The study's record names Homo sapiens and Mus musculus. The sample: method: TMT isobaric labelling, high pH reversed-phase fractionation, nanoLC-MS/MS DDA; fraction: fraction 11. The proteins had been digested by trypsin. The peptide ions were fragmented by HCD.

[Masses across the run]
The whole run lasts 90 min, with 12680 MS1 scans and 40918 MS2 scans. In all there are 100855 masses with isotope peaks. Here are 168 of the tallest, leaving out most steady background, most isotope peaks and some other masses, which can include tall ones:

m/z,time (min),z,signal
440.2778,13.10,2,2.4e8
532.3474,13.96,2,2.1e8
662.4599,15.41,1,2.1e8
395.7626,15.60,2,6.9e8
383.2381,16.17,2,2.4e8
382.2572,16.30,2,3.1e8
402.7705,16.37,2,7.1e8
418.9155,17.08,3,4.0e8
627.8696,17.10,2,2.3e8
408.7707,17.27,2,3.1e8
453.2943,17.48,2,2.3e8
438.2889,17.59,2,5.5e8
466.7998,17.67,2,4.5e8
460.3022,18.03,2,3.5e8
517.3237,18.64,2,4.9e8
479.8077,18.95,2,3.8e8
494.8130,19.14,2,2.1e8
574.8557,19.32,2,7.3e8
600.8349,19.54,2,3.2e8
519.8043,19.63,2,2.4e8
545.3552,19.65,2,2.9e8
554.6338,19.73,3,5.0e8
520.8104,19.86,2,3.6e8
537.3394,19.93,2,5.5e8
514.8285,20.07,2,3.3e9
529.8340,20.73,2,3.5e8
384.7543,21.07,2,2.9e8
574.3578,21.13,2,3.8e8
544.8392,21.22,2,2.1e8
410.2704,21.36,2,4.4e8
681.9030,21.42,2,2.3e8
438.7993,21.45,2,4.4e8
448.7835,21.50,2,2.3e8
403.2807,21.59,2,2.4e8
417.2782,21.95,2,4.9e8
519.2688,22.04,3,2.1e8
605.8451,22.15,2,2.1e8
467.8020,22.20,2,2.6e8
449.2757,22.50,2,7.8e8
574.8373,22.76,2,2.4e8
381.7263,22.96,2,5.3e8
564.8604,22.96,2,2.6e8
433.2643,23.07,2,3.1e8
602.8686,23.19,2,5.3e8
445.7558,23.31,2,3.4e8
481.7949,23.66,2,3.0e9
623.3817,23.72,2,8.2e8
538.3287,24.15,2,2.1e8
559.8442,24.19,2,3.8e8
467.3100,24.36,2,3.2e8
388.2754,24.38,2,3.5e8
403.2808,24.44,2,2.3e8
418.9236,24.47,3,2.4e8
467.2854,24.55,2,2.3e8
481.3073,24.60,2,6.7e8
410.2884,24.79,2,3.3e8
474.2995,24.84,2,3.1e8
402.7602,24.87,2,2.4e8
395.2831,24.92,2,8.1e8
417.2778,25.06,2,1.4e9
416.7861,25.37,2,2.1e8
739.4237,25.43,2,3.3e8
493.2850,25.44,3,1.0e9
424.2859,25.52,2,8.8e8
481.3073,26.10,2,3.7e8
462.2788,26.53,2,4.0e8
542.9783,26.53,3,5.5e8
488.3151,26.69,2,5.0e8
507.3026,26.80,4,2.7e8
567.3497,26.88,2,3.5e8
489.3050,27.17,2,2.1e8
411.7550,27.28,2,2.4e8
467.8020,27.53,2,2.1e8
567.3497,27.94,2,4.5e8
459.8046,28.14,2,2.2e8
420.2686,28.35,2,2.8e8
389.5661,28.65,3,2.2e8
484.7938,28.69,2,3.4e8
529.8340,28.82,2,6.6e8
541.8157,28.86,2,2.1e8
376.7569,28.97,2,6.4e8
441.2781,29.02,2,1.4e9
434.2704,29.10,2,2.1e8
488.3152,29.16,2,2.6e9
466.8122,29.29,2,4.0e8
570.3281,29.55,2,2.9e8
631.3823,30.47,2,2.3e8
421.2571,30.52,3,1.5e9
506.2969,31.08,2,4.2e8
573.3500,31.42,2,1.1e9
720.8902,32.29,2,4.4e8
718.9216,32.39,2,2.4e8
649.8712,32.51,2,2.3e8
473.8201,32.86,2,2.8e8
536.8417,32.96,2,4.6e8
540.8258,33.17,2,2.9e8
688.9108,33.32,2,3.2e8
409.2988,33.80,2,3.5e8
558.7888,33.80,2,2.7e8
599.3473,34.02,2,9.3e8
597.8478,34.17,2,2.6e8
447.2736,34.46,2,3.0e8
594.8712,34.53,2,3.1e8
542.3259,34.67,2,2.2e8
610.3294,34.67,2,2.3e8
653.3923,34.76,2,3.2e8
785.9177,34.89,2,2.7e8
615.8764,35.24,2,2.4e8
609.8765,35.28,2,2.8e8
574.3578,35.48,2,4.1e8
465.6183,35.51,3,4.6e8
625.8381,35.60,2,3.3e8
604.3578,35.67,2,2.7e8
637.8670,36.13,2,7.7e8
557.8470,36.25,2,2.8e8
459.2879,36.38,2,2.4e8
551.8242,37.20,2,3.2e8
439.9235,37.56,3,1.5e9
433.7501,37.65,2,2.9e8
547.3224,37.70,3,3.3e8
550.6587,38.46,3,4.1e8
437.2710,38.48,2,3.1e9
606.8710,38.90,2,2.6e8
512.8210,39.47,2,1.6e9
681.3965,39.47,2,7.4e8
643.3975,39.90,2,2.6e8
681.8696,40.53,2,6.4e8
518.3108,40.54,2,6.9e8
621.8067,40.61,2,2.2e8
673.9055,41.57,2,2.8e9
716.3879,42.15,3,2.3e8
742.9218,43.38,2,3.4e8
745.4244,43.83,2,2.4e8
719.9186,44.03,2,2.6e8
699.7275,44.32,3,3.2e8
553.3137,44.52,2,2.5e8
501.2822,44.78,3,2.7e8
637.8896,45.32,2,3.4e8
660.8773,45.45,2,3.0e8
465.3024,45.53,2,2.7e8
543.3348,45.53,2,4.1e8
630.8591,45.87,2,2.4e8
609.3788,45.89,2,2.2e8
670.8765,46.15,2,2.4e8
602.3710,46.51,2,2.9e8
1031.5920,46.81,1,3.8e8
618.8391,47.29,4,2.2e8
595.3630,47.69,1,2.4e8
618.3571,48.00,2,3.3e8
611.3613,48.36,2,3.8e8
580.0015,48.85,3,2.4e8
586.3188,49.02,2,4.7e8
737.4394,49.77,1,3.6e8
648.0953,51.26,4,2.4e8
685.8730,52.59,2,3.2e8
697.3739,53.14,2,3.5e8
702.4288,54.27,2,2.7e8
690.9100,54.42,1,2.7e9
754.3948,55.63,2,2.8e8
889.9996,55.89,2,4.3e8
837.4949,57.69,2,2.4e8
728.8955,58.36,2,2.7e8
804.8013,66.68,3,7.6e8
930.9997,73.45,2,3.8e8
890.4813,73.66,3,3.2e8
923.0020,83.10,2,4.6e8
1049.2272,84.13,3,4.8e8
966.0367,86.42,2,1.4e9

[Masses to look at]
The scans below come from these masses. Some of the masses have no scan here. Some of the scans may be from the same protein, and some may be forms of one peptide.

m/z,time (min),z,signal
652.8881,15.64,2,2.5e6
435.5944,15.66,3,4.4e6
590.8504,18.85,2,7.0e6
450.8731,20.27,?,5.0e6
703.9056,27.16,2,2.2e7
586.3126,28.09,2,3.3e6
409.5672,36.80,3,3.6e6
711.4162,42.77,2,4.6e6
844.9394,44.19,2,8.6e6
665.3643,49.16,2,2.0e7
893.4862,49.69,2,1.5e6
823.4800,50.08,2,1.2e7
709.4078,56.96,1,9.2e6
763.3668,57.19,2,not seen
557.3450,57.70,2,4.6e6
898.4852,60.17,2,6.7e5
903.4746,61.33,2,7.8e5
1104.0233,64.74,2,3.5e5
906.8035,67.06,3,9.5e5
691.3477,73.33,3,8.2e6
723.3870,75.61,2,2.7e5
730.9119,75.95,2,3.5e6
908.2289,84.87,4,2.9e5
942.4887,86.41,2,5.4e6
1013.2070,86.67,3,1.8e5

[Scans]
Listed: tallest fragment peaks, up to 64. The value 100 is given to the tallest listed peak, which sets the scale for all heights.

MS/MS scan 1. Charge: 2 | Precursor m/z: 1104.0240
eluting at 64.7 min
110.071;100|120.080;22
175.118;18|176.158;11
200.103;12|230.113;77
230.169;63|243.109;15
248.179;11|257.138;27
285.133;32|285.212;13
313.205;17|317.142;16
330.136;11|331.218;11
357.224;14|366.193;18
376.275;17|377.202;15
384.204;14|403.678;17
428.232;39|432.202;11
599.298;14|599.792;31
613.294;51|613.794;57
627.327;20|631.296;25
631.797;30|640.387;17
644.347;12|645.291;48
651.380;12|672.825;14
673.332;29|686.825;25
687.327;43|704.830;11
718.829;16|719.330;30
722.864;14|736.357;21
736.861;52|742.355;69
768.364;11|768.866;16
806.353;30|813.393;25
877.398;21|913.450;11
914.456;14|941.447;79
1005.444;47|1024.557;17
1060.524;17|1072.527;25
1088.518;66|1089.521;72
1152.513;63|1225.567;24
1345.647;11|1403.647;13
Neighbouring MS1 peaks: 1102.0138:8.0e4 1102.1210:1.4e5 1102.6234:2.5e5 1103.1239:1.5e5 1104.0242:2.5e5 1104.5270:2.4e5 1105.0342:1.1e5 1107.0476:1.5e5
Ions assigned:
* 230.113 = y2
* 317.142 = y3
* 377.202 = b1
* 806.353 = b5
* 877.398 = b6
* 1005.444 = b7
* 1152.513 = b8
* 645.291 = b9(2+)
* 718.829 = b10(2+)
* 768.364 = b11(2+)
* 428.232 = b2-CH4SO
* 627.327 = b4-CH4SO
* 742.355 = b5-CH4SO
* 813.393 = b6-CH4SO
* 941.447 = b7-CH4SO
* 1088.518 = b8-CH4SO
* 384.204 = internal-HFV
* 432.202 = internal-FHF
* 110.071 = immonium H
* 120.080 = immonium F
* 230.169 = cleaved tag
* 768.866 = b11(2+) isotope
* 1089.521 = b8-CH4SO isotope
First choice: [TMT6plex]-M[Oxidation]DQADAQFHFVLNQSPN (99%)
Protein: RNA polymerase-associated protein CTR9 homolog (Ctr9, Q62018)

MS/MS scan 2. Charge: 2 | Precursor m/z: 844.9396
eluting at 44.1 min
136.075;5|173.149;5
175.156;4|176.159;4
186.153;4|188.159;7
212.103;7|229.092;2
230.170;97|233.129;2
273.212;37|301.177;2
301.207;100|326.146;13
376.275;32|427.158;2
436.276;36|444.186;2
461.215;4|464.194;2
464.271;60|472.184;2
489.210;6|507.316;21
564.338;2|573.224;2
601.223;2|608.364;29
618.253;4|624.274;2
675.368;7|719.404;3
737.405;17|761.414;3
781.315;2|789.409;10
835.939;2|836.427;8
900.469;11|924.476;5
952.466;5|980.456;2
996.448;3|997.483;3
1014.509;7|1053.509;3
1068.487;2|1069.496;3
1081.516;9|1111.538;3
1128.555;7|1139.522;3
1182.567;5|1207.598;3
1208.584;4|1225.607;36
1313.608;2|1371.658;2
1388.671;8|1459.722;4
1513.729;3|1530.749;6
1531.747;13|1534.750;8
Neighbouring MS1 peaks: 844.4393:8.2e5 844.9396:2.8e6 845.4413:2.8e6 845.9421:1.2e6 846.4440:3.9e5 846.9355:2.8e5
Ions assigned:
* 376.275 = y1
* 507.316 = y2
* 608.364 = y3
* 737.405 = y4
* 900.469 = y5
* 1014.509 = y6
* 1128.555 = y7
* 1225.607 = y8
* 1388.671 = y9
* 301.207 = b1
* 464.271 = b2
* 675.368 = b4
* 789.409 = b5
* 952.466 = b6
* 1081.516 = b7
* 1182.567 = b8
* 1313.608 = b9
* 997.483 = y6-NH3
* 1111.538 = y7-NH3
* 1207.598 = y8-H2O
* 1208.584 = y8-NH3
* 273.212 = a1
* 436.276 = a2
* 761.414 = a5
* 924.476 = a6
* 835.939 = precursor-H2O(2+)
* 836.427 = precursor-NH3(2+)
* 212.103 = internal-PN
* 229.092 = internal-NN
* 326.146 = internal-PNN
* 489.210 = internal-YPNN
* 618.253 = internal-PNNYE
* 136.075 = immonium Y
* 230.170 = cleaved tag
First choice: [TMT6plex]-AYPNNYETMK[TMT6plex] (99%)
Protein: RNA polymerase-associated protein CTR9 homolog (Ctr9, Q62018)

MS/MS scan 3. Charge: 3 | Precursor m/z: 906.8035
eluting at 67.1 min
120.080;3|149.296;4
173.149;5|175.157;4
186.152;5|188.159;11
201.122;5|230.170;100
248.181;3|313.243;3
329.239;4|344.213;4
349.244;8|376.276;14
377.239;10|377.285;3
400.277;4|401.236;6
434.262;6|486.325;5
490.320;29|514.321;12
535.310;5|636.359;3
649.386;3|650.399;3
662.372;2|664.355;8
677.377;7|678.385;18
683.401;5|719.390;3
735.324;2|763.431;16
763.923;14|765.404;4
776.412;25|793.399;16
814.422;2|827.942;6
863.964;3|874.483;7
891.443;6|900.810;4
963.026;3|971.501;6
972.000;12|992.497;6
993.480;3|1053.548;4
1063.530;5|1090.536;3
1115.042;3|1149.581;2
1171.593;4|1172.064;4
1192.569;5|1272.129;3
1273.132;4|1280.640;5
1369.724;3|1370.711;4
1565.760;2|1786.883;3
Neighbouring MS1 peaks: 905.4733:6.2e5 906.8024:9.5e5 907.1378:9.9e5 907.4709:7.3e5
Ions assigned: none made
First choice: not identified
Seems to contain ions of: [TMT6plex]-FGTEELFK[TMT6plex]DEATDGGGDNK[TMT6plex] [z=3] - y1 376.276, b2 434.262, y2 490.320, b3 535.310, y4 662.372, b4 664.355, y5 719.390, y6 776.412, b5 793.399, y7 891.443, b7 1053.548, y10 1192.569

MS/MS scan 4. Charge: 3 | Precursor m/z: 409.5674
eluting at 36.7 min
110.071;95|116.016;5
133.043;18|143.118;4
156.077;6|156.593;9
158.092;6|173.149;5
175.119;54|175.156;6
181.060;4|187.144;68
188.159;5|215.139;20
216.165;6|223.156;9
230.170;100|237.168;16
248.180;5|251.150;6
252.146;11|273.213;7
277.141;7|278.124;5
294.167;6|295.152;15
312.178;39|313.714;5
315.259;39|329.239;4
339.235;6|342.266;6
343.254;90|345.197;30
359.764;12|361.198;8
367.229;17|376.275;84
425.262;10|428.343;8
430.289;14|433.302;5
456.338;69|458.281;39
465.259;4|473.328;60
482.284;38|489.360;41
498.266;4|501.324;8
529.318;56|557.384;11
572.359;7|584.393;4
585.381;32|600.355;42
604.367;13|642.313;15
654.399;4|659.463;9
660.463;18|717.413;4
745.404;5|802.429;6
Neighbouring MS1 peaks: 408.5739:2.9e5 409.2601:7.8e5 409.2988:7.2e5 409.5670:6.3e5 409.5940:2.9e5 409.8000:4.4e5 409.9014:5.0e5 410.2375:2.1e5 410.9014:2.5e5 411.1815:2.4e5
Ions assigned:
* 175.119 = y1
* 312.178 = y2
* 156.593 = y2(2+)
* 425.262 = y3
* 482.284 = y4
* 642.313 = y5
* 343.254 = b1
* 456.338 = b2
* 585.381 = b3
* 802.429 = b5
* 158.092 = y1-NH3
* 294.167 = y2-H2O
* 295.152 = y2-NH3
* 465.259 = y4-NH3
* 315.259 = a1
* 428.343 = a2
* 557.384 = a3
* 223.156 = internal-IH-CO
* 251.150 = internal-IH
* 110.071 = immonium H
* 133.043 = immonium C(cam)
* 230.170 = cleaved tag
First choice: [TMT6plex]-ILEC[Carbamidomethyl]GIHR (99%)
Protein: Nuclear transcription factor, X-box binding-like 1 (Nfxl1, E9Q8I7)

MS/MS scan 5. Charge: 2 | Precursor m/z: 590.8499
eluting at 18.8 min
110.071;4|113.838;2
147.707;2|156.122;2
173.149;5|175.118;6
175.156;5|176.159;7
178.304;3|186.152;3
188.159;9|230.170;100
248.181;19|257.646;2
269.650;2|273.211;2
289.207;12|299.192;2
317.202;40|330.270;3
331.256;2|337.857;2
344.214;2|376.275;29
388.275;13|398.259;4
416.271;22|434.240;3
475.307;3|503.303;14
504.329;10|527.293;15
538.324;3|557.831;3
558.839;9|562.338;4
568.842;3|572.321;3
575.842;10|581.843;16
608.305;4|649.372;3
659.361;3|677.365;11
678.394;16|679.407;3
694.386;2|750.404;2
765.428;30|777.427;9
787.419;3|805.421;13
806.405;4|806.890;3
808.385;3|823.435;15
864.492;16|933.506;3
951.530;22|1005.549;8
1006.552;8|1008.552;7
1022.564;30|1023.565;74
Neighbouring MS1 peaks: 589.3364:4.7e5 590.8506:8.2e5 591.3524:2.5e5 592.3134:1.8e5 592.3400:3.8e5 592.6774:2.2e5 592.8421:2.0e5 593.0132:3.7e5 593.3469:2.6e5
Ions assigned:
* 376.275 = y1
* 504.329 = y2
* 678.394 = y4
* 765.428 = y5
* 864.492 = y6
* 317.202 = b1
* 416.271 = b2
* 503.303 = b3
* 677.365 = b5
* 805.421 = b6
* 398.259 = b2-H2O
* 572.321 = b4-H2O
* 659.361 = b5-H2O
* 787.419 = b6-H2O
* 289.207 = a1
* 388.275 = a2
* 475.307 = a3
* 649.372 = a5
* 777.427 = a6
* 581.843 = precursor-H2O(2+)
* 230.170 = cleaved tag
First choice: [TMT6plex]-SVSSSQK[TMT6plex] (95%)
Protein: MAP/microtubule affinity-regulating kinase 3 (Mark3, Q03141)

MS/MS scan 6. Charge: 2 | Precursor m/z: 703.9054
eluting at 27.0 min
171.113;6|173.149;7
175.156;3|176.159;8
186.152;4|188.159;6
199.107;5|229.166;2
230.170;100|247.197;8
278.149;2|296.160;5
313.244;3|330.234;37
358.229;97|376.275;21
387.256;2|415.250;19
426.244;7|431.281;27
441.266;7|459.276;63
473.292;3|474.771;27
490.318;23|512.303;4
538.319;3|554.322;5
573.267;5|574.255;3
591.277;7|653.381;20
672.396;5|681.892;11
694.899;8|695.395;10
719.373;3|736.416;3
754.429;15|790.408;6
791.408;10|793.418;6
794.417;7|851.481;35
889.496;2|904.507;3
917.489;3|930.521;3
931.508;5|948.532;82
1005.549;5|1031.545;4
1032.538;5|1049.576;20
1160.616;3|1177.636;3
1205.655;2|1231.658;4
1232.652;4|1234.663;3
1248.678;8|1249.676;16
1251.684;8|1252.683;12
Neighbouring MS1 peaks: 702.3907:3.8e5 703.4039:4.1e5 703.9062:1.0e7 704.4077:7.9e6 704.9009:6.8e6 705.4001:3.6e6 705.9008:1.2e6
Ions assigned:
* 376.275 = y1
* 490.318 = y2
* 851.481 = y5
* 426.244 = y5(2+)
* 948.532 = y6
* 474.771 = y6(2+)
* 1049.576 = y7
* 358.229 = b1
* 459.276 = b2
* 653.381 = b4
* 754.429 = b5
* 917.489 = b6
* 473.292 = y2-NH3
* 930.521 = y6-H2O
* 931.508 = y6-NH3
* 441.266 = b2-H2O
* 538.319 = b3-H2O
* 736.416 = b5-H2O
* 330.234 = a1
* 431.281 = a2
* 889.496 = a6
* 694.899 = precursor-H2O(2+)
* 695.395 = precursor-NH3(2+)
* 171.113 = internal-TP-CO
* 199.107 = internal-TP
* 278.149 = internal-TPP-H2O
* 296.160 = internal-TPP
* 573.267 = internal-PPTYN
* 230.170 = cleaved tag
First choice: [TMT6plex]-QTPPTYNK[TMT6plex] (99%)
Protein: V-type proton ATPase 116 kDa subunit a 1 (Atp6v0a1, Q9Z1G4)

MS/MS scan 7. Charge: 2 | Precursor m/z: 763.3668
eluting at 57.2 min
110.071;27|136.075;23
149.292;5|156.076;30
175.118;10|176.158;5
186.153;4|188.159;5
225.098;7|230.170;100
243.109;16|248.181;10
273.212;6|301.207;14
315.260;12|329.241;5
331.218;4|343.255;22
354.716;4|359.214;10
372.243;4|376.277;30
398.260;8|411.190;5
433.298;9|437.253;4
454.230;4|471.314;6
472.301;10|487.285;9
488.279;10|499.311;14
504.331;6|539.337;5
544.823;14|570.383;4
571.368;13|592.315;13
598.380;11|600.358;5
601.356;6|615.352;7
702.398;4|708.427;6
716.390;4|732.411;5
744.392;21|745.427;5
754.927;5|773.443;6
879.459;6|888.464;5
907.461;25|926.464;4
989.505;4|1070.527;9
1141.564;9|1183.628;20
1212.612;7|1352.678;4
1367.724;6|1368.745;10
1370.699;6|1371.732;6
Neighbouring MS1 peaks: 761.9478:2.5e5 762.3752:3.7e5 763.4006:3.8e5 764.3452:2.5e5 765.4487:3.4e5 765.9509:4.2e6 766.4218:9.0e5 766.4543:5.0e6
Ions assigned:
* 156.076 = y1
* 243.109 = y2
* 301.207 = b1
* 487.285 = b2
* 615.352 = b3
* 744.392 = b4
* 907.461 = b5
* 1070.527 = b6
* 1141.564 = b7
* 1212.612 = b8
* 225.098 = y2-H2O
* 1352.678 = b10-H2O
* 273.212 = a1
* 879.459 = a5
* 110.071 = immonium H
* 136.075 = immonium Y
* 230.170 = cleaved tag
First choice: [TMT6plex]-AWQEYYAAASH (99%)
Protein: Probable ATP-dependent RNA helicase DDX20 (Ddx20, Q9JJY4)

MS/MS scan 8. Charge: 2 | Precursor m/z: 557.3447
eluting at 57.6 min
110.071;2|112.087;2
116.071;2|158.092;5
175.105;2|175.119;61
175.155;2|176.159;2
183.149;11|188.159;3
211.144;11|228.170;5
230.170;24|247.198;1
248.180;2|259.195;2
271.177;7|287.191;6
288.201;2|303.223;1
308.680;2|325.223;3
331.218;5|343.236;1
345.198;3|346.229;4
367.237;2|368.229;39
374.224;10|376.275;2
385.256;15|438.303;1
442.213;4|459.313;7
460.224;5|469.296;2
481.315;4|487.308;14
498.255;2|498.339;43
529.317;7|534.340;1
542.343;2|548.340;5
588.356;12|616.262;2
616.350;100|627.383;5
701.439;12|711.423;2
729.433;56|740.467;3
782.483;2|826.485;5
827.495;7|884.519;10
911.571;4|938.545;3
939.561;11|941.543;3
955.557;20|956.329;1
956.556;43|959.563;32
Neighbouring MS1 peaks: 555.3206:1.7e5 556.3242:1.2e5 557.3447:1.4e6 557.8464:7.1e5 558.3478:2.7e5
Ions assigned:
* 175.119 = y1
* 288.201 = y2
* 385.256 = y3
* 498.339 = y4
* 627.383 = y5
* 740.467 = y6
* 827.495 = y7
* 287.191 = b1
* 374.224 = b2
* 487.308 = b3
* 616.350 = b4
* 729.433 = b5
* 826.485 = b6
* 939.561 = b7
* 158.092 = y1-NH3
* 271.177 = y2-NH3
* 368.229 = y3-NH3
* 481.315 = y4-NH3
* 469.296 = b3-H2O
* 711.423 = b5-H2O
* 259.195 = a1
* 346.229 = a2
* 459.313 = a3
* 588.356 = a4
* 701.439 = a5
* 911.571 = a7
* 548.340 = precursor-H2O(2+)
* 183.149 = internal-IP-CO
* 211.144 = internal-IP
* 112.087 = immonium R-NH3
* 230.170 = cleaved tag
First choice: [TMT6plex]-GSIEIPLR (99%)
Protein: RNA polymerase-associated protein CTR9 homolog (Ctr9, Q62018)

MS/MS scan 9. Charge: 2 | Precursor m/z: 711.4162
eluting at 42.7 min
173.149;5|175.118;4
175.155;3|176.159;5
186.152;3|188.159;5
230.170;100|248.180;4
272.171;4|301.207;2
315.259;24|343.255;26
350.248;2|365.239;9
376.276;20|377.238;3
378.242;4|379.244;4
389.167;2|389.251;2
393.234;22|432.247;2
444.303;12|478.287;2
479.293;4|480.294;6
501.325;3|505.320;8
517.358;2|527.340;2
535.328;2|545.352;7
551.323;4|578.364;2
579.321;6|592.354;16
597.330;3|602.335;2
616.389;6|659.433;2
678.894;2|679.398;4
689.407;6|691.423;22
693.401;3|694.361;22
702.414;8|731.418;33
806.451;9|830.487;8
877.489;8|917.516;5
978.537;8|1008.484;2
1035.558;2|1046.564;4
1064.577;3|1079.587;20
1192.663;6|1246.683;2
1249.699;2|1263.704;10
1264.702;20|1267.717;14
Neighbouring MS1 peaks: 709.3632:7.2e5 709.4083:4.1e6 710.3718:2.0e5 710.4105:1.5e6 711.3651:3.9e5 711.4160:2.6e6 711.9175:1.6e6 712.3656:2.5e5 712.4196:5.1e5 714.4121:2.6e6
Ions assigned:
* 376.276 = y1
* 505.320 = y2
* 592.354 = y3
* 691.423 = y4
* 806.451 = y5
* 877.489 = y6
* 978.537 = y7
* 1079.587 = y8
* 343.255 = b1
* 444.303 = b2
* 545.352 = b3
* 616.389 = b4
* 731.418 = b5
* 830.487 = b6
* 917.516 = b7
* 1046.564 = b8
* 527.340 = b3-H2O
* 315.259 = a1
* 517.358 = a3
* 702.414 = precursor-H2O(2+)
* 389.167 = internal-TTAD
* 230.170 = cleaved tag
First choice: [TMT6plex]-ITTADVSEK[TMT6plex] (99%)
Protein: Nuclear transcription factor, X-box binding-like 1 (Nfxl1, E9Q8I7)

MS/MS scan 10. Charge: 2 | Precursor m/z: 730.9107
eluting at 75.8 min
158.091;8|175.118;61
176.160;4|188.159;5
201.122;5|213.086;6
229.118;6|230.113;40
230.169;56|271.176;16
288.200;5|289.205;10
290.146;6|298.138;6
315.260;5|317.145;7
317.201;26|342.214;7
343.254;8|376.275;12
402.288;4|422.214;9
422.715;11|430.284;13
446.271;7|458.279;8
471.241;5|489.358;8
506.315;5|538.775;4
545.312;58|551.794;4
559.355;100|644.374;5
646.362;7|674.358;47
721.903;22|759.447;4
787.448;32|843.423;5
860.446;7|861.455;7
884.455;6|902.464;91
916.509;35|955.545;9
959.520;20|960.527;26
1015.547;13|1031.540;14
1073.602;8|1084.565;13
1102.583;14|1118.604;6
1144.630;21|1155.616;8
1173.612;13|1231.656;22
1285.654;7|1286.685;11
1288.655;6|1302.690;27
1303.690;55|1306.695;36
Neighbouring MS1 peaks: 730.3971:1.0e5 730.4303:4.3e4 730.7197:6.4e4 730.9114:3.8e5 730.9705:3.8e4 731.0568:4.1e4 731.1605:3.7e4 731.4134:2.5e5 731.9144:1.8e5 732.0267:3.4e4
Ions assigned:
* 175.118 = y1
* 288.200 = y2
* 446.271 = y4
* 559.355 = y5
* 916.509 = y8
* 1031.540 = y9
* 1144.630 = y10
* 317.201 = b1
* 430.284 = b2
* 545.312 = b3
* 674.358 = b4
* 787.448 = b5
* 902.464 = b6
* 1015.547 = b7
* 1102.583 = b8
* 1173.612 = b9
* 1286.685 = b10
* 158.091 = y1-NH3
* 271.176 = y2-NH3
* 342.214 = y3-NH3
* 884.455 = b6-H2O
* 1084.565 = b8-H2O
* 1155.616 = b9-H2O
* 289.205 = a1
* 402.288 = a2
* 646.362 = a4
* 759.447 = a5
* 721.903 = precursor-H2O(2+)
* 201.122 = internal-LS
* 229.118 = internal-LD
* 471.241 = internal-LDEI
* 230.169 = cleaved tag
First choice: [TMT6plex]-SLDEIDLSALR (99%)
Protein: Traf2 and NCK-interacting protein kinase (Tnik, P83510)

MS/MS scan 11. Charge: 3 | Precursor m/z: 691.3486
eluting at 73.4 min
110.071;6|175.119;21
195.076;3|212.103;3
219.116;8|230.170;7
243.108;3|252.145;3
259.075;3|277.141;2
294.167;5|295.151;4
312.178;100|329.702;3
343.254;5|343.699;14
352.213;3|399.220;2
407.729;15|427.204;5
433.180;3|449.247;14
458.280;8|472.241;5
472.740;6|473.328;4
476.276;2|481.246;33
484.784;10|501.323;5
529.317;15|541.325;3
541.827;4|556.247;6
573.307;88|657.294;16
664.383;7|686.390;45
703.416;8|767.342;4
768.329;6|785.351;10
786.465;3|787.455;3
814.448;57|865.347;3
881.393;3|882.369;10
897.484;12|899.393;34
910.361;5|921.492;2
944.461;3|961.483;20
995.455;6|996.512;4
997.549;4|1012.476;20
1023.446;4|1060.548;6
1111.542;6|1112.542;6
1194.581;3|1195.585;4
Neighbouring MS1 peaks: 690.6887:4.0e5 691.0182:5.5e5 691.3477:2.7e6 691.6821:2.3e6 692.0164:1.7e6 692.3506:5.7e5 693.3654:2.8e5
Ions assigned:
* 175.119 = y1
* 312.178 = y2
* 427.204 = y3
* 556.247 = y4
* 657.294 = y5
* 785.351 = y6
* 899.393 = y7
* 1012.476 = y8
* 1111.542 = y9
* 343.254 = b1
* 458.280 = b2
* 573.307 = b3
* 686.390 = b4
* 814.448 = b5
* 961.483 = b6
* 1060.548 = b7
* 294.167 = y2-H2O
* 295.151 = y2-NH3
* 767.342 = y6-H2O
* 768.329 = y6-NH3
* 882.369 = y7-NH3
* 995.455 = y8-NH3
* 1194.581 = y10-CH4SO
* 897.484 = b6-CH4SO
* 944.461 = b6-NH3
* 243.108 = internal-NQ
* 110.071 = immonium H
* 230.170 = cleaved tag
* 1112.542 = y9 isotope
* 1195.585 = y10-CH4SO isotope
First choice: [TMT6plex]-IDDLQM[Oxidation]VLNQTEDHR (99%)
Protein: V-type proton ATPase 116 kDa subunit a 1 (Atp6v0a1, Q9Z1G4)

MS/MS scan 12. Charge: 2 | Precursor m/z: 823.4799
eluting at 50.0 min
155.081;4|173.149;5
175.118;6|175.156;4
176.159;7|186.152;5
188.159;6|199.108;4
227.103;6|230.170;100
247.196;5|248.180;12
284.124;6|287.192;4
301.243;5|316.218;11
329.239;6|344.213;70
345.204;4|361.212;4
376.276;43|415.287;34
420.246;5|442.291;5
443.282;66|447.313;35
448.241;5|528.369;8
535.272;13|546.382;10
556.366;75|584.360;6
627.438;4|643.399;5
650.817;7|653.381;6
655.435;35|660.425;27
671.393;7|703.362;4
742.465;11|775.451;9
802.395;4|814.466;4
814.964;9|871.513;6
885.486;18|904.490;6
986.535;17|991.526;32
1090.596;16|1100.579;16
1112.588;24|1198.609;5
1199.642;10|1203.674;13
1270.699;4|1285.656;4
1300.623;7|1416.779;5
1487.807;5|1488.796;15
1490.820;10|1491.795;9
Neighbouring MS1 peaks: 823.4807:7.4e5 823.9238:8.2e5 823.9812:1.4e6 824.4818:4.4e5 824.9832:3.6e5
Ions assigned:
* 376.276 = y1
* 447.313 = y2
* 546.382 = y3
* 660.425 = y4
* 775.451 = y5
* 904.490 = y6
* 991.526 = y7
* 1090.596 = y8
* 1203.674 = y9
* 344.213 = b1
* 443.282 = b2
* 556.366 = b3
* 655.435 = b4
* 742.465 = b5
* 871.513 = b6
* 986.535 = b7
* 1100.579 = b8
* 1199.642 = b9
* 643.399 = y4-NH3
* 316.218 = a1
* 415.287 = a2
* 528.369 = a3
* 627.438 = a4
* 814.964 = precursor-NH3(2+)
* 230.170 = cleaved tag
First choice: [TMT6plex]-NVLVSEDNVAK[TMT6plex] (99%)
Protein: Tyrosine-protein kinase CSK (Csk, P41241)

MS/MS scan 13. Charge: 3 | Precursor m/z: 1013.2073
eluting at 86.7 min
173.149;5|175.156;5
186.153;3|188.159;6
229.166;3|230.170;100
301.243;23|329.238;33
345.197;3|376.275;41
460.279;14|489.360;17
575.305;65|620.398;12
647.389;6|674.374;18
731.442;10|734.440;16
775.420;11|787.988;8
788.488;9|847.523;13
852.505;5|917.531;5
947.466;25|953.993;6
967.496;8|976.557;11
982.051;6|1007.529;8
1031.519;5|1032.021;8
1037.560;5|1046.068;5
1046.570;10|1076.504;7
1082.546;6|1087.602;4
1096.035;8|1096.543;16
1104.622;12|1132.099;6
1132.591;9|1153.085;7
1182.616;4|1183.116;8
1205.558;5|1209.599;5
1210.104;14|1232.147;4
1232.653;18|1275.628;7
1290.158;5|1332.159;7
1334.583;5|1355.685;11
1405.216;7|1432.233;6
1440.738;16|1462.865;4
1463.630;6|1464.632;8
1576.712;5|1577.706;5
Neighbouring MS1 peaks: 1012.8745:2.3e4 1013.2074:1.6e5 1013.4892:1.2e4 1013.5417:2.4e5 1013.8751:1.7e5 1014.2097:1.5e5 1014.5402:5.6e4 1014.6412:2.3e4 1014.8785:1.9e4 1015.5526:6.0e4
Ions assigned:
* 376.275 = y1
* 489.360 = y2
* 620.398 = y3
* 734.440 = y4
* 847.523 = y5
* 976.557 = y6
* 1104.622 = y7
* 731.442 = y8(2+)
* 787.988 = y9(2+)
* 852.505 = y10(2+)
* 1046.068 = y13(2+)
* 1132.099 = y15(2+)
* 1182.616 = y16(2+)
* 1232.147 = y17(2+)
* 329.238 = b1
* 460.279 = b2
* 575.305 = b3
* 674.374 = b4
* 775.420 = b5
* 947.466 = b7
* 1076.504 = b8
* 1205.558 = b9
* 1334.583 = b10
* 1463.630 = b11
* 1576.712 = b12
* 967.496 = b13(2+)
* 1031.519 = b14(2+)
* 1096.035 = b15(2+)
* 1209.599 = b17(2+)
* 1087.602 = y7-NH3
* 1037.560 = y13-NH3(2+)
* 301.243 = a1
* 1007.529 = precursor-NH3(3+)
* 230.170 = cleaved tag
* 788.488 = y9(2+) isotope
* 1032.021 = b14(2+) isotope
* 1046.570 = y13(2+) isotope
* 1096.543 = b15(2+) isotope
* 1132.591 = y15(2+) isotope
* 1183.116 = y16(2+) isotope
* 1210.104 = b17(2+) isotope
* 1464.632 = b11 isotope
* 1577.706 = b12 isotope
First choice: [TMT6plex]-VMDVTGDEEEEIK[TMT6plex]QEINMLK[TMT6plex] (99%)
Protein: Traf2 and NCK-interacting protein kinase (Tnik, P83510)

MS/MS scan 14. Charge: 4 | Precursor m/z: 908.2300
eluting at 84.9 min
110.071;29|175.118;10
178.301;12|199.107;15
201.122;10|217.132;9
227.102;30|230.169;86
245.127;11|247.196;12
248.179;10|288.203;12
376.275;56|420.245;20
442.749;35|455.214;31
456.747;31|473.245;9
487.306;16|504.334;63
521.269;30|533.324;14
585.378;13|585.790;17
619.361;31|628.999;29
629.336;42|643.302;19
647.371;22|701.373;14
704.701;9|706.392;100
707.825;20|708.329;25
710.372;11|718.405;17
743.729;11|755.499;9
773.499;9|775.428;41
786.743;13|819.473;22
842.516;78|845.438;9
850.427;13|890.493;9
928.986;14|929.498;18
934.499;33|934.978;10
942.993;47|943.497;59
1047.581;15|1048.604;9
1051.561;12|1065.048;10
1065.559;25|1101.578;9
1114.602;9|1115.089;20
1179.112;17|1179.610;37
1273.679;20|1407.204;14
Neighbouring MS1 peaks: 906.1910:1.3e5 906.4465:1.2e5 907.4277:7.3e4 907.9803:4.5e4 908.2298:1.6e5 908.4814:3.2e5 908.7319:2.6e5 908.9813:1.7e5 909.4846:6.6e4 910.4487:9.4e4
Ions assigned:
* 376.275 = y1
* 504.334 = y2
* 619.361 = y3
* 706.392 = y4
* 819.473 = y5
* 934.499 = y6
* 1047.581 = y7
* 1273.679 = y9
* 420.245 = b1
* 533.324 = b2
* 647.371 = b3
* 718.405 = b4
* 775.428 = b5
* 456.747 = b6(2+)
* 521.269 = b7(2+)
* 585.790 = b8(2+)
* 643.302 = b9(2+)
* 707.825 = b10(2+)
* 942.993 = b12(2+)
* 628.999 = b12(3+)
* 1065.048 = b14(2+)
* 710.372 = b14(3+)
* 1179.112 = b16(2+)
* 487.306 = y2-NH3
* 701.373 = b4-NH3
* 199.107 = internal-EP-CO
* 201.122 = internal-IS
* 217.132 = internal-PF-CO
* 227.102 = internal-EP
* 245.127 = internal-PF
* 455.214 = internal-VEPE
* 110.071 = immonium H
* 230.169 = cleaved tag
* 629.336 = b12(3+) isotope
* 708.329 = b10(2+) isotope
* 943.497 = b12(2+) isotope
* 1179.610 = b16(2+) isotope
First choice: [TMT6plex]-W[Trp->Kynurenin]INAGHEEDELK[TMT6plex]PFVEPELDISDQK[TMT6plex] (90%)
Protein: MAP/microtubule affinity-regulating kinase 3 (Mark3, Q03141)

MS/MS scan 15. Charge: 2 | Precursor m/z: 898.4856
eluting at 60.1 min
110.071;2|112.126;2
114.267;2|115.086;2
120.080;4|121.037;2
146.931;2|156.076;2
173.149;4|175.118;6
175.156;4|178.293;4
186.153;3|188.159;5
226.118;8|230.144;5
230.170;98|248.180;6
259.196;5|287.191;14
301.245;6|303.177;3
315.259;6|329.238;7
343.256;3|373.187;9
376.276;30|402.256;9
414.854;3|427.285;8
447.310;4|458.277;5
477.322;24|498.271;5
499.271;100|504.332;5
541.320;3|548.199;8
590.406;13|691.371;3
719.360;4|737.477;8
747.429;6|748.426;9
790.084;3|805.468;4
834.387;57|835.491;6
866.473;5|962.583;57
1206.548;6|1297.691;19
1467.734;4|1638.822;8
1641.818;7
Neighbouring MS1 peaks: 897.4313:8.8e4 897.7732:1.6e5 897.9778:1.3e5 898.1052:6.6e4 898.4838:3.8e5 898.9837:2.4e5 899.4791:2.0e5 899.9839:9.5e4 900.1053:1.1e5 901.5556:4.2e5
Ions assigned:
* 376.276 = y1
* 477.322 = y2
* 590.406 = y3
* 737.477 = y4
* 962.583 = y6
* 1297.691 = y9
* 287.191 = b1
* 499.271 = b3
* 719.360 = b5
* 834.387 = b6
* 1206.548 = b9
* 259.196 = a1
* 226.118 = internal-PQ
* 373.187 = internal-PQF
* 548.199 = internal-PDGYD
* 120.080 = immonium F
* 230.170 = cleaved tag
First choice: [TMT6plex]-GPDGYDPQFITK[TMT6plex] (99%)
Protein: Helicase MOV-10 (MOV10, Q9HCE1, Homo sapiens)

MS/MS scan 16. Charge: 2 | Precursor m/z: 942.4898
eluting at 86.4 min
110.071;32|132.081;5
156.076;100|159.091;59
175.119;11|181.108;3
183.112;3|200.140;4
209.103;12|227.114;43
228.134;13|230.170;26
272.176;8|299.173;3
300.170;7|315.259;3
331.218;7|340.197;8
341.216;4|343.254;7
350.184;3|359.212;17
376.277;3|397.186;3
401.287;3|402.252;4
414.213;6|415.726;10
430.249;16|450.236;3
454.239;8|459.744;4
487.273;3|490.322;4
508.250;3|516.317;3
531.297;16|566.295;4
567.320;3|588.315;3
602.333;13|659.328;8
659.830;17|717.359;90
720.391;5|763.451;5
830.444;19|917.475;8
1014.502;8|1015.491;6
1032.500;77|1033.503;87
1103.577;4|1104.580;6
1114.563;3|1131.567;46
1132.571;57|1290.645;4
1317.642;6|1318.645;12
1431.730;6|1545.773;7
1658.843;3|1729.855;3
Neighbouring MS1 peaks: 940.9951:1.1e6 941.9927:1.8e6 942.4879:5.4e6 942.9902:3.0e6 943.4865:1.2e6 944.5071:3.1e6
Ions assigned:
* 156.076 = y1
* 227.114 = y2
* 340.197 = y3
* 454.239 = y4
* 567.320 = y5
* 359.212 = b1
* 430.249 = b2
* 531.297 = b3
* 602.333 = b4
* 717.359 = b5
* 830.444 = b6
* 917.475 = b7
* 1032.500 = b8
* 1131.567 = b9
* 1317.642 = b10
* 209.103 = y2-H2O
* 331.218 = a1
* 402.252 = a2
* 1103.577 = a9
* 200.140 = internal-LN-CO
* 228.134 = internal-LN
* 272.176 = internal-WL-CO
* 299.173 = internal-NLA
* 300.170 = internal-WL
* 341.216 = internal-LNL
* 414.213 = internal-WLN
* 110.071 = immonium H
* 159.091 = immonium W
* 230.170 = cleaved tag
* 1033.503 = b8 isotope
* 1132.571 = b9 isotope
First choice: [TMT6plex]-EATADISDVWLNLAH (99%)
Protein: RNA polymerase-associated protein CTR9 homolog (Ctr9, Q62018)

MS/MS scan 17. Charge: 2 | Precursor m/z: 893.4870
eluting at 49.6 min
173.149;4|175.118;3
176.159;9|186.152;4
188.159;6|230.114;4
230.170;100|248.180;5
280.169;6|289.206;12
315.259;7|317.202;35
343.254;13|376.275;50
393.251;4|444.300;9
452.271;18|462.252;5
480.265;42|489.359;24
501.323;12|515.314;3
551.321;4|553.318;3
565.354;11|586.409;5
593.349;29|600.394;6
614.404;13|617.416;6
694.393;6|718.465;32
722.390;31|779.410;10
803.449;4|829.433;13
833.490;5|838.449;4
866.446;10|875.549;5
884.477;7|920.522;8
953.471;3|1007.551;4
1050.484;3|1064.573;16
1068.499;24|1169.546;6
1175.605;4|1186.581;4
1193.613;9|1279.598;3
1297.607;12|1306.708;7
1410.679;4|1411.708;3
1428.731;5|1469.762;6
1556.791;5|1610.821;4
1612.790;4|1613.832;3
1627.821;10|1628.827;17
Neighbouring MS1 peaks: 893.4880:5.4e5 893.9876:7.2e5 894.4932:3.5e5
Ions assigned:
* 376.275 = y1
* 489.359 = y2
* 617.416 = y3
* 718.465 = y4
* 833.490 = y5
* 920.522 = y6
* 1007.551 = y7
* 1064.573 = y8
* 1193.613 = y9
* 1306.708 = y10
* 1469.762 = y11
* 317.202 = b1
* 480.265 = b2
* 593.349 = b3
* 722.390 = b4
* 779.410 = b5
* 866.446 = b6
* 953.471 = b7
* 1068.499 = b8
* 1169.546 = b9
* 1297.607 = b10
* 1410.679 = b11
* 600.394 = y3-NH3
* 1175.605 = y9-H2O
* 462.252 = b2-H2O
* 1050.484 = b8-H2O
* 1279.598 = b10-H2O
* 289.206 = a1
* 452.271 = a2
* 565.354 = a3
* 694.393 = a4
* 838.449 = a6
* 884.477 = precursor-H2O(2+)
* 230.114 = internal-TQ
* 230.170 = cleaved tag
First choice: [TMT6plex]-SYLEGSSDTQLK[TMT6plex] (99%)
Protein: Probable ATP-dependent RNA helicase DDX20 (Ddx20, Q9JJY4)

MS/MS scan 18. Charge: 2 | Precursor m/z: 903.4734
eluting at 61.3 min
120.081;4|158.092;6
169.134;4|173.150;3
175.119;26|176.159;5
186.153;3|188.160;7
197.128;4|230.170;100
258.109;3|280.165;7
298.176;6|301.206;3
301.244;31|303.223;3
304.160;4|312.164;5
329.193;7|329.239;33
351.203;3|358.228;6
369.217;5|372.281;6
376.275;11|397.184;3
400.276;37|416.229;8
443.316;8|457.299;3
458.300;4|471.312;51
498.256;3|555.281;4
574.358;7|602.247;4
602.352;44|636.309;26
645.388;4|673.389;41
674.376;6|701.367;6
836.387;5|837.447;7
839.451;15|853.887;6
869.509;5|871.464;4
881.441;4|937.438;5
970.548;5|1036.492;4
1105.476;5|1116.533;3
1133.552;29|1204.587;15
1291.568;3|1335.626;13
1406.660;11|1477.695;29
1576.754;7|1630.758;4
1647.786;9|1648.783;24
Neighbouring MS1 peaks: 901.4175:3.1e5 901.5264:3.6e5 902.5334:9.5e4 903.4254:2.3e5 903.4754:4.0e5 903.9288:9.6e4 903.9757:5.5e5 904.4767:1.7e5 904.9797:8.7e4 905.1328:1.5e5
Ions assigned:
* 175.119 = y1
* 304.160 = y2
* 636.309 = y5
* 836.387 = y7
* 937.438 = y8
* 1036.492 = y9
* 1133.552 = y10
* 1204.587 = y11
* 1335.626 = y12
* 1406.660 = y13
* 1477.695 = y14
* 329.239 = b1
* 400.276 = b2
* 471.312 = b3
* 602.352 = b4
* 673.389 = b5
* 869.509 = b7
* 970.548 = b8
* 158.092 = y1-NH3
* 1116.533 = y10-NH3
* 301.244 = a1
* 372.281 = a2
* 443.316 = a3
* 574.358 = a4
* 169.134 = internal-PV-CO
* 197.128 = internal-PV
* 258.109 = internal-QE
* 280.165 = internal-PVT-H2O
* 298.176 = internal-PVT
* 498.256 = internal-PVTAE
* 120.081 = immonium F
* 230.170 = cleaved tag
First choice: [TMT6plex]-VAAMAPVTAEGFQER (99%)
Protein: Cytoplasmic 60S subunit biogenesis factor ZNF622 (Znf622, Q91VY9)

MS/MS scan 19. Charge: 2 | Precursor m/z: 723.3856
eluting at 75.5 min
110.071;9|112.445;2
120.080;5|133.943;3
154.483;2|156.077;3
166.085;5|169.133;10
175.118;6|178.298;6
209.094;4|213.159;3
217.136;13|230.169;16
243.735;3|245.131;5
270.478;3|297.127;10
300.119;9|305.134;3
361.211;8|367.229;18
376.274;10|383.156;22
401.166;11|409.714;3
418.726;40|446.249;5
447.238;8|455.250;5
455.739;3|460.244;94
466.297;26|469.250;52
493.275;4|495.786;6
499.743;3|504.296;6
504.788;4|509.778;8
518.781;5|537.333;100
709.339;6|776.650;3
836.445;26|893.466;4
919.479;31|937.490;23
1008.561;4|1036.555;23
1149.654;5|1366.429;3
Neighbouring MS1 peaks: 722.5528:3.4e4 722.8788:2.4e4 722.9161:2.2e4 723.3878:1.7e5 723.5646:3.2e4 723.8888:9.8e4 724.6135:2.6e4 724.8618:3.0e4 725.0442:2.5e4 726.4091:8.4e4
Ions assigned:
* 166.085 = y1
* 297.127 = y2
* 367.229 = b1
* 466.297 = b2
* 537.333 = b3
* 361.211 = b5(2+)
* 836.445 = b6
* 418.726 = b6(2+)
* 937.490 = b7
* 469.250 = b7(2+)
* 1036.555 = b8
* 518.781 = b8(2+)
* 1149.654 = b9
* 409.714 = b6-H2O(2+)
* 919.479 = b7-H2O
* 460.244 = b7-H2O(2+)
* 509.778 = b8-H2O(2+)
* 1008.561 = a8
* 213.159 = internal-VL
* 217.136 = internal-LM-CO
* 245.131 = internal-LM
* 300.119 = internal-PSD
* 401.166 = internal-PSDT
* 110.071 = immonium H
* 120.080 = immonium F
* 230.169 = cleaved tag
First choice: [TMT6plex]-HVAPSDTVLMF (99%)
Protein: RNA polymerase-associated protein CTR9 homolog (Ctr9, Q62018)

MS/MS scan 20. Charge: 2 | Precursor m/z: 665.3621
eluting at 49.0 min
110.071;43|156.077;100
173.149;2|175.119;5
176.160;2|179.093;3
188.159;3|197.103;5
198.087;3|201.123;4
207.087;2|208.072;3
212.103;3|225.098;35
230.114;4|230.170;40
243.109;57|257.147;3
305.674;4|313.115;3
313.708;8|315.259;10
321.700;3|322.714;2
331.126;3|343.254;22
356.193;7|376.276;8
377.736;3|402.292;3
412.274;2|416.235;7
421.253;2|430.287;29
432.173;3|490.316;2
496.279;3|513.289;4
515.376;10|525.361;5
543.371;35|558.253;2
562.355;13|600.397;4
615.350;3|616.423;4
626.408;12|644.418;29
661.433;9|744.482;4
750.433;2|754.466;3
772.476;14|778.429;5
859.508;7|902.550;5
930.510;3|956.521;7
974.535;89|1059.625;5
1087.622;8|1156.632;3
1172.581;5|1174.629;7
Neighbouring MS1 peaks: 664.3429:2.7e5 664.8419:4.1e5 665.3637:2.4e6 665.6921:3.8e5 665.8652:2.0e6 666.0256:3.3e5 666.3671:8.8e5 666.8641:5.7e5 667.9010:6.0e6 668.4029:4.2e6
Ions assigned:
* 156.077 = y1
* 243.109 = y2
* 356.193 = y3
* 558.253 = y5
* 343.254 = b1
* 430.287 = b2
* 543.371 = b3
* 644.418 = b4
* 772.476 = b5
* 859.508 = b6
* 974.535 = b7
* 1087.622 = b8
* 225.098 = y2-H2O
* 412.274 = b2-H2O
* 525.361 = b3-H2O
* 626.408 = b4-H2O
* 754.466 = b5-H2O
* 956.521 = b7-H2O
* 1156.632 = b9-H2O
* 315.259 = a1
* 402.292 = a2
* 515.376 = a3
* 616.423 = a4
* 744.482 = a5
* 1059.625 = a8
* 201.123 = internal-SL
* 212.103 = internal-TQ-H2O
* 230.114 = internal-TQ
* 313.115 = internal-QSD-H2O
* 331.126 = internal-QSD
* 432.173 = internal-TQSD
* 110.071 = immonium H
* 230.170 = cleaved tag
First choice: [TMT6plex]-LSLTQSDISH (99%)
Protein: Core histone macro-H2A.2 (Macroh2a2, Q8CCK0)

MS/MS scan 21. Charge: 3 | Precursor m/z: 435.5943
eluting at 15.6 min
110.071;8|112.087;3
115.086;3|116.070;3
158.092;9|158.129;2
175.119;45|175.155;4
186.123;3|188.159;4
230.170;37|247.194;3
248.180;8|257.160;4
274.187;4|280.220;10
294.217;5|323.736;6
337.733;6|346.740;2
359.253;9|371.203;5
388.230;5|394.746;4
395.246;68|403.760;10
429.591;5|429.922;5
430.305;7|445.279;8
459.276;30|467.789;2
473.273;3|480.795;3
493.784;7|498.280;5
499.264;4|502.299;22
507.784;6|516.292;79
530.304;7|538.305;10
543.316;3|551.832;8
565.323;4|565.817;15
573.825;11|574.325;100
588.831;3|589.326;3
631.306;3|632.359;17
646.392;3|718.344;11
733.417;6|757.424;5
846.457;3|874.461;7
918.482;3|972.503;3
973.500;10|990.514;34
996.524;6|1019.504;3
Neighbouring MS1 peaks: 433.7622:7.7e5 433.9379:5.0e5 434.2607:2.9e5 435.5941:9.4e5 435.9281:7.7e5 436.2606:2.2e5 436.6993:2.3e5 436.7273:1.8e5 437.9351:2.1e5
Ions assigned:
* 175.119 = y1
* 388.230 = y4
* 516.292 = y5
* 718.344 = y7
* 294.217 = b1(2+)
* 337.733 = b2(2+)
* 395.246 = b3(2+)
* 459.276 = b4(2+)
* 158.092 = y1-NH3
* 371.203 = y4-NH3
* 499.264 = y5-NH3
* 429.591 = precursor-H2O(3+)
* 429.922 = precursor-NH3(3+)
* 112.087 = immonium R-NH3
* 230.170 = cleaved tag
First choice: [TMT6plex]-K[TMT6plex]SN[Deamidated]QAAAR (99%)
Protein: Nuclear transcription factor, X-box binding-like 1 (Nfxl1, E9Q8I7)

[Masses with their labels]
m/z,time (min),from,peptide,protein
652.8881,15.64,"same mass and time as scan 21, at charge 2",[TMT6plex]-K[TMT6plex]SN[Deamidated]QAAAR,Nfxl1
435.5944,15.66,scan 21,[TMT6plex]-K[TMT6plex]SN[Deamidated]QAAAR,Nfxl1
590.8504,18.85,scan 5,[TMT6plex]-SVSSSQK[TMT6plex],Mark3
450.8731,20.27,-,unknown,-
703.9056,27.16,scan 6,[TMT6plex]-QTPPTYNK[TMT6plex],Atp6v0a1
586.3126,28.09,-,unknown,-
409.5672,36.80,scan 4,[TMT6plex]-ILEC[Carbamidomethyl]GIHR,Nfxl1
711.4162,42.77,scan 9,[TMT6plex]-ITTADVSEK[TMT6plex],Nfxl1
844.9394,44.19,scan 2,[TMT6plex]-AYPNNYETMK[TMT6plex],Ctr9
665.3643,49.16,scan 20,[TMT6plex]-LSLTQSDISH,Macroh2a2
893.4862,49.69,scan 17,[TMT6plex]-SYLEGSSDTQLK[TMT6plex],Ddx20
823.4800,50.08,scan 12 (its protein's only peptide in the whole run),[TMT6plex]-NVLVSEDNVAK[TMT6plex],Csk (rests on one peptide)
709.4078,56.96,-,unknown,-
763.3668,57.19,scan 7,[TMT6plex]-AWQEYYAAASH,Ddx20
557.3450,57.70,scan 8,[TMT6plex]-GSIEIPLR,Ctr9
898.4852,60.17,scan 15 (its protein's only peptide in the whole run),[TMT6plex]-GPDGYDPQFITK[TMT6plex],MOV10 (rests on one peptide)
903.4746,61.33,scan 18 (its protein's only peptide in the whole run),[TMT6plex]-VAAMAPVTAEGFQER,Znf622 (rests on one peptide)
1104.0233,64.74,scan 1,[TMT6plex]-M[Oxidation]DQADAQFHFVLNQSPN,Ctr9
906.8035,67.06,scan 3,unknown,-
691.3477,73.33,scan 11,[TMT6plex]-IDDLQM[Oxidation]VLNQTEDHR,Atp6v0a1
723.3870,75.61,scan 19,[TMT6plex]-HVAPSDTVLMF,Ctr9
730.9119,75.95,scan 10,[TMT6plex]-SLDEIDLSALR,Tnik
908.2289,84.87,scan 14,[TMT6plex]-W[Trp->Kynurenin]INAGHEEDELK[TMT6plex]PFVEPELDISDQK[TMT6plex],Mark3
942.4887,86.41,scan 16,[TMT6plex]-EATADISDVWLNLAH,Ctr9
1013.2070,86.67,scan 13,[TMT6plex]-VMDVTGDEEEEIK[TMT6plex]QEINMLK[TMT6plex],Tnik

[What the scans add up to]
- Scans 1, 2, 8, 16 and 19: 5 peptides of RNA polymerase-associated protein CTR9 homolog (Ctr9, Q62018). These scans cover residues 4-11, 145-161, 370-379, 675-689 and 745-755 of its 1173 residues.
- Scans 4, 9 and 21: 3 peptides of Nuclear transcription factor, X-box binding-like 1 (Nfxl1, E9Q8I7). These scans cover residues 97-104, 428-435 and 758-766 of its 918 residues.
- Scans 5 and 14: 2 peptides of MAP/microtubule affinity-regulating kinase 3 (Mark3, Q03141). These scans cover residues 306-330 and 408-414 of its 753 residues.
- Scans 6 and 11: 2 peptides of V-type proton ATPase 116 kDa subunit a 1 (Atp6v0a1, Q9Z1G4). These scans cover residues 272-286 and 366-373 of its 839 residues.
- Scans 7 and 17: 2 peptides of Probable ATP-dependent RNA helicase DDX20 (Ddx20, Q9JJY4). These scans cover residues 673-684 and 784-794 of its 825 residues.
- Scans 10 and 13: 2 peptides of Traf2 and NCK-interacting protein kinase (Tnik, P83510). These scans cover residues 9-19 and 55-74 of its 1323 residues.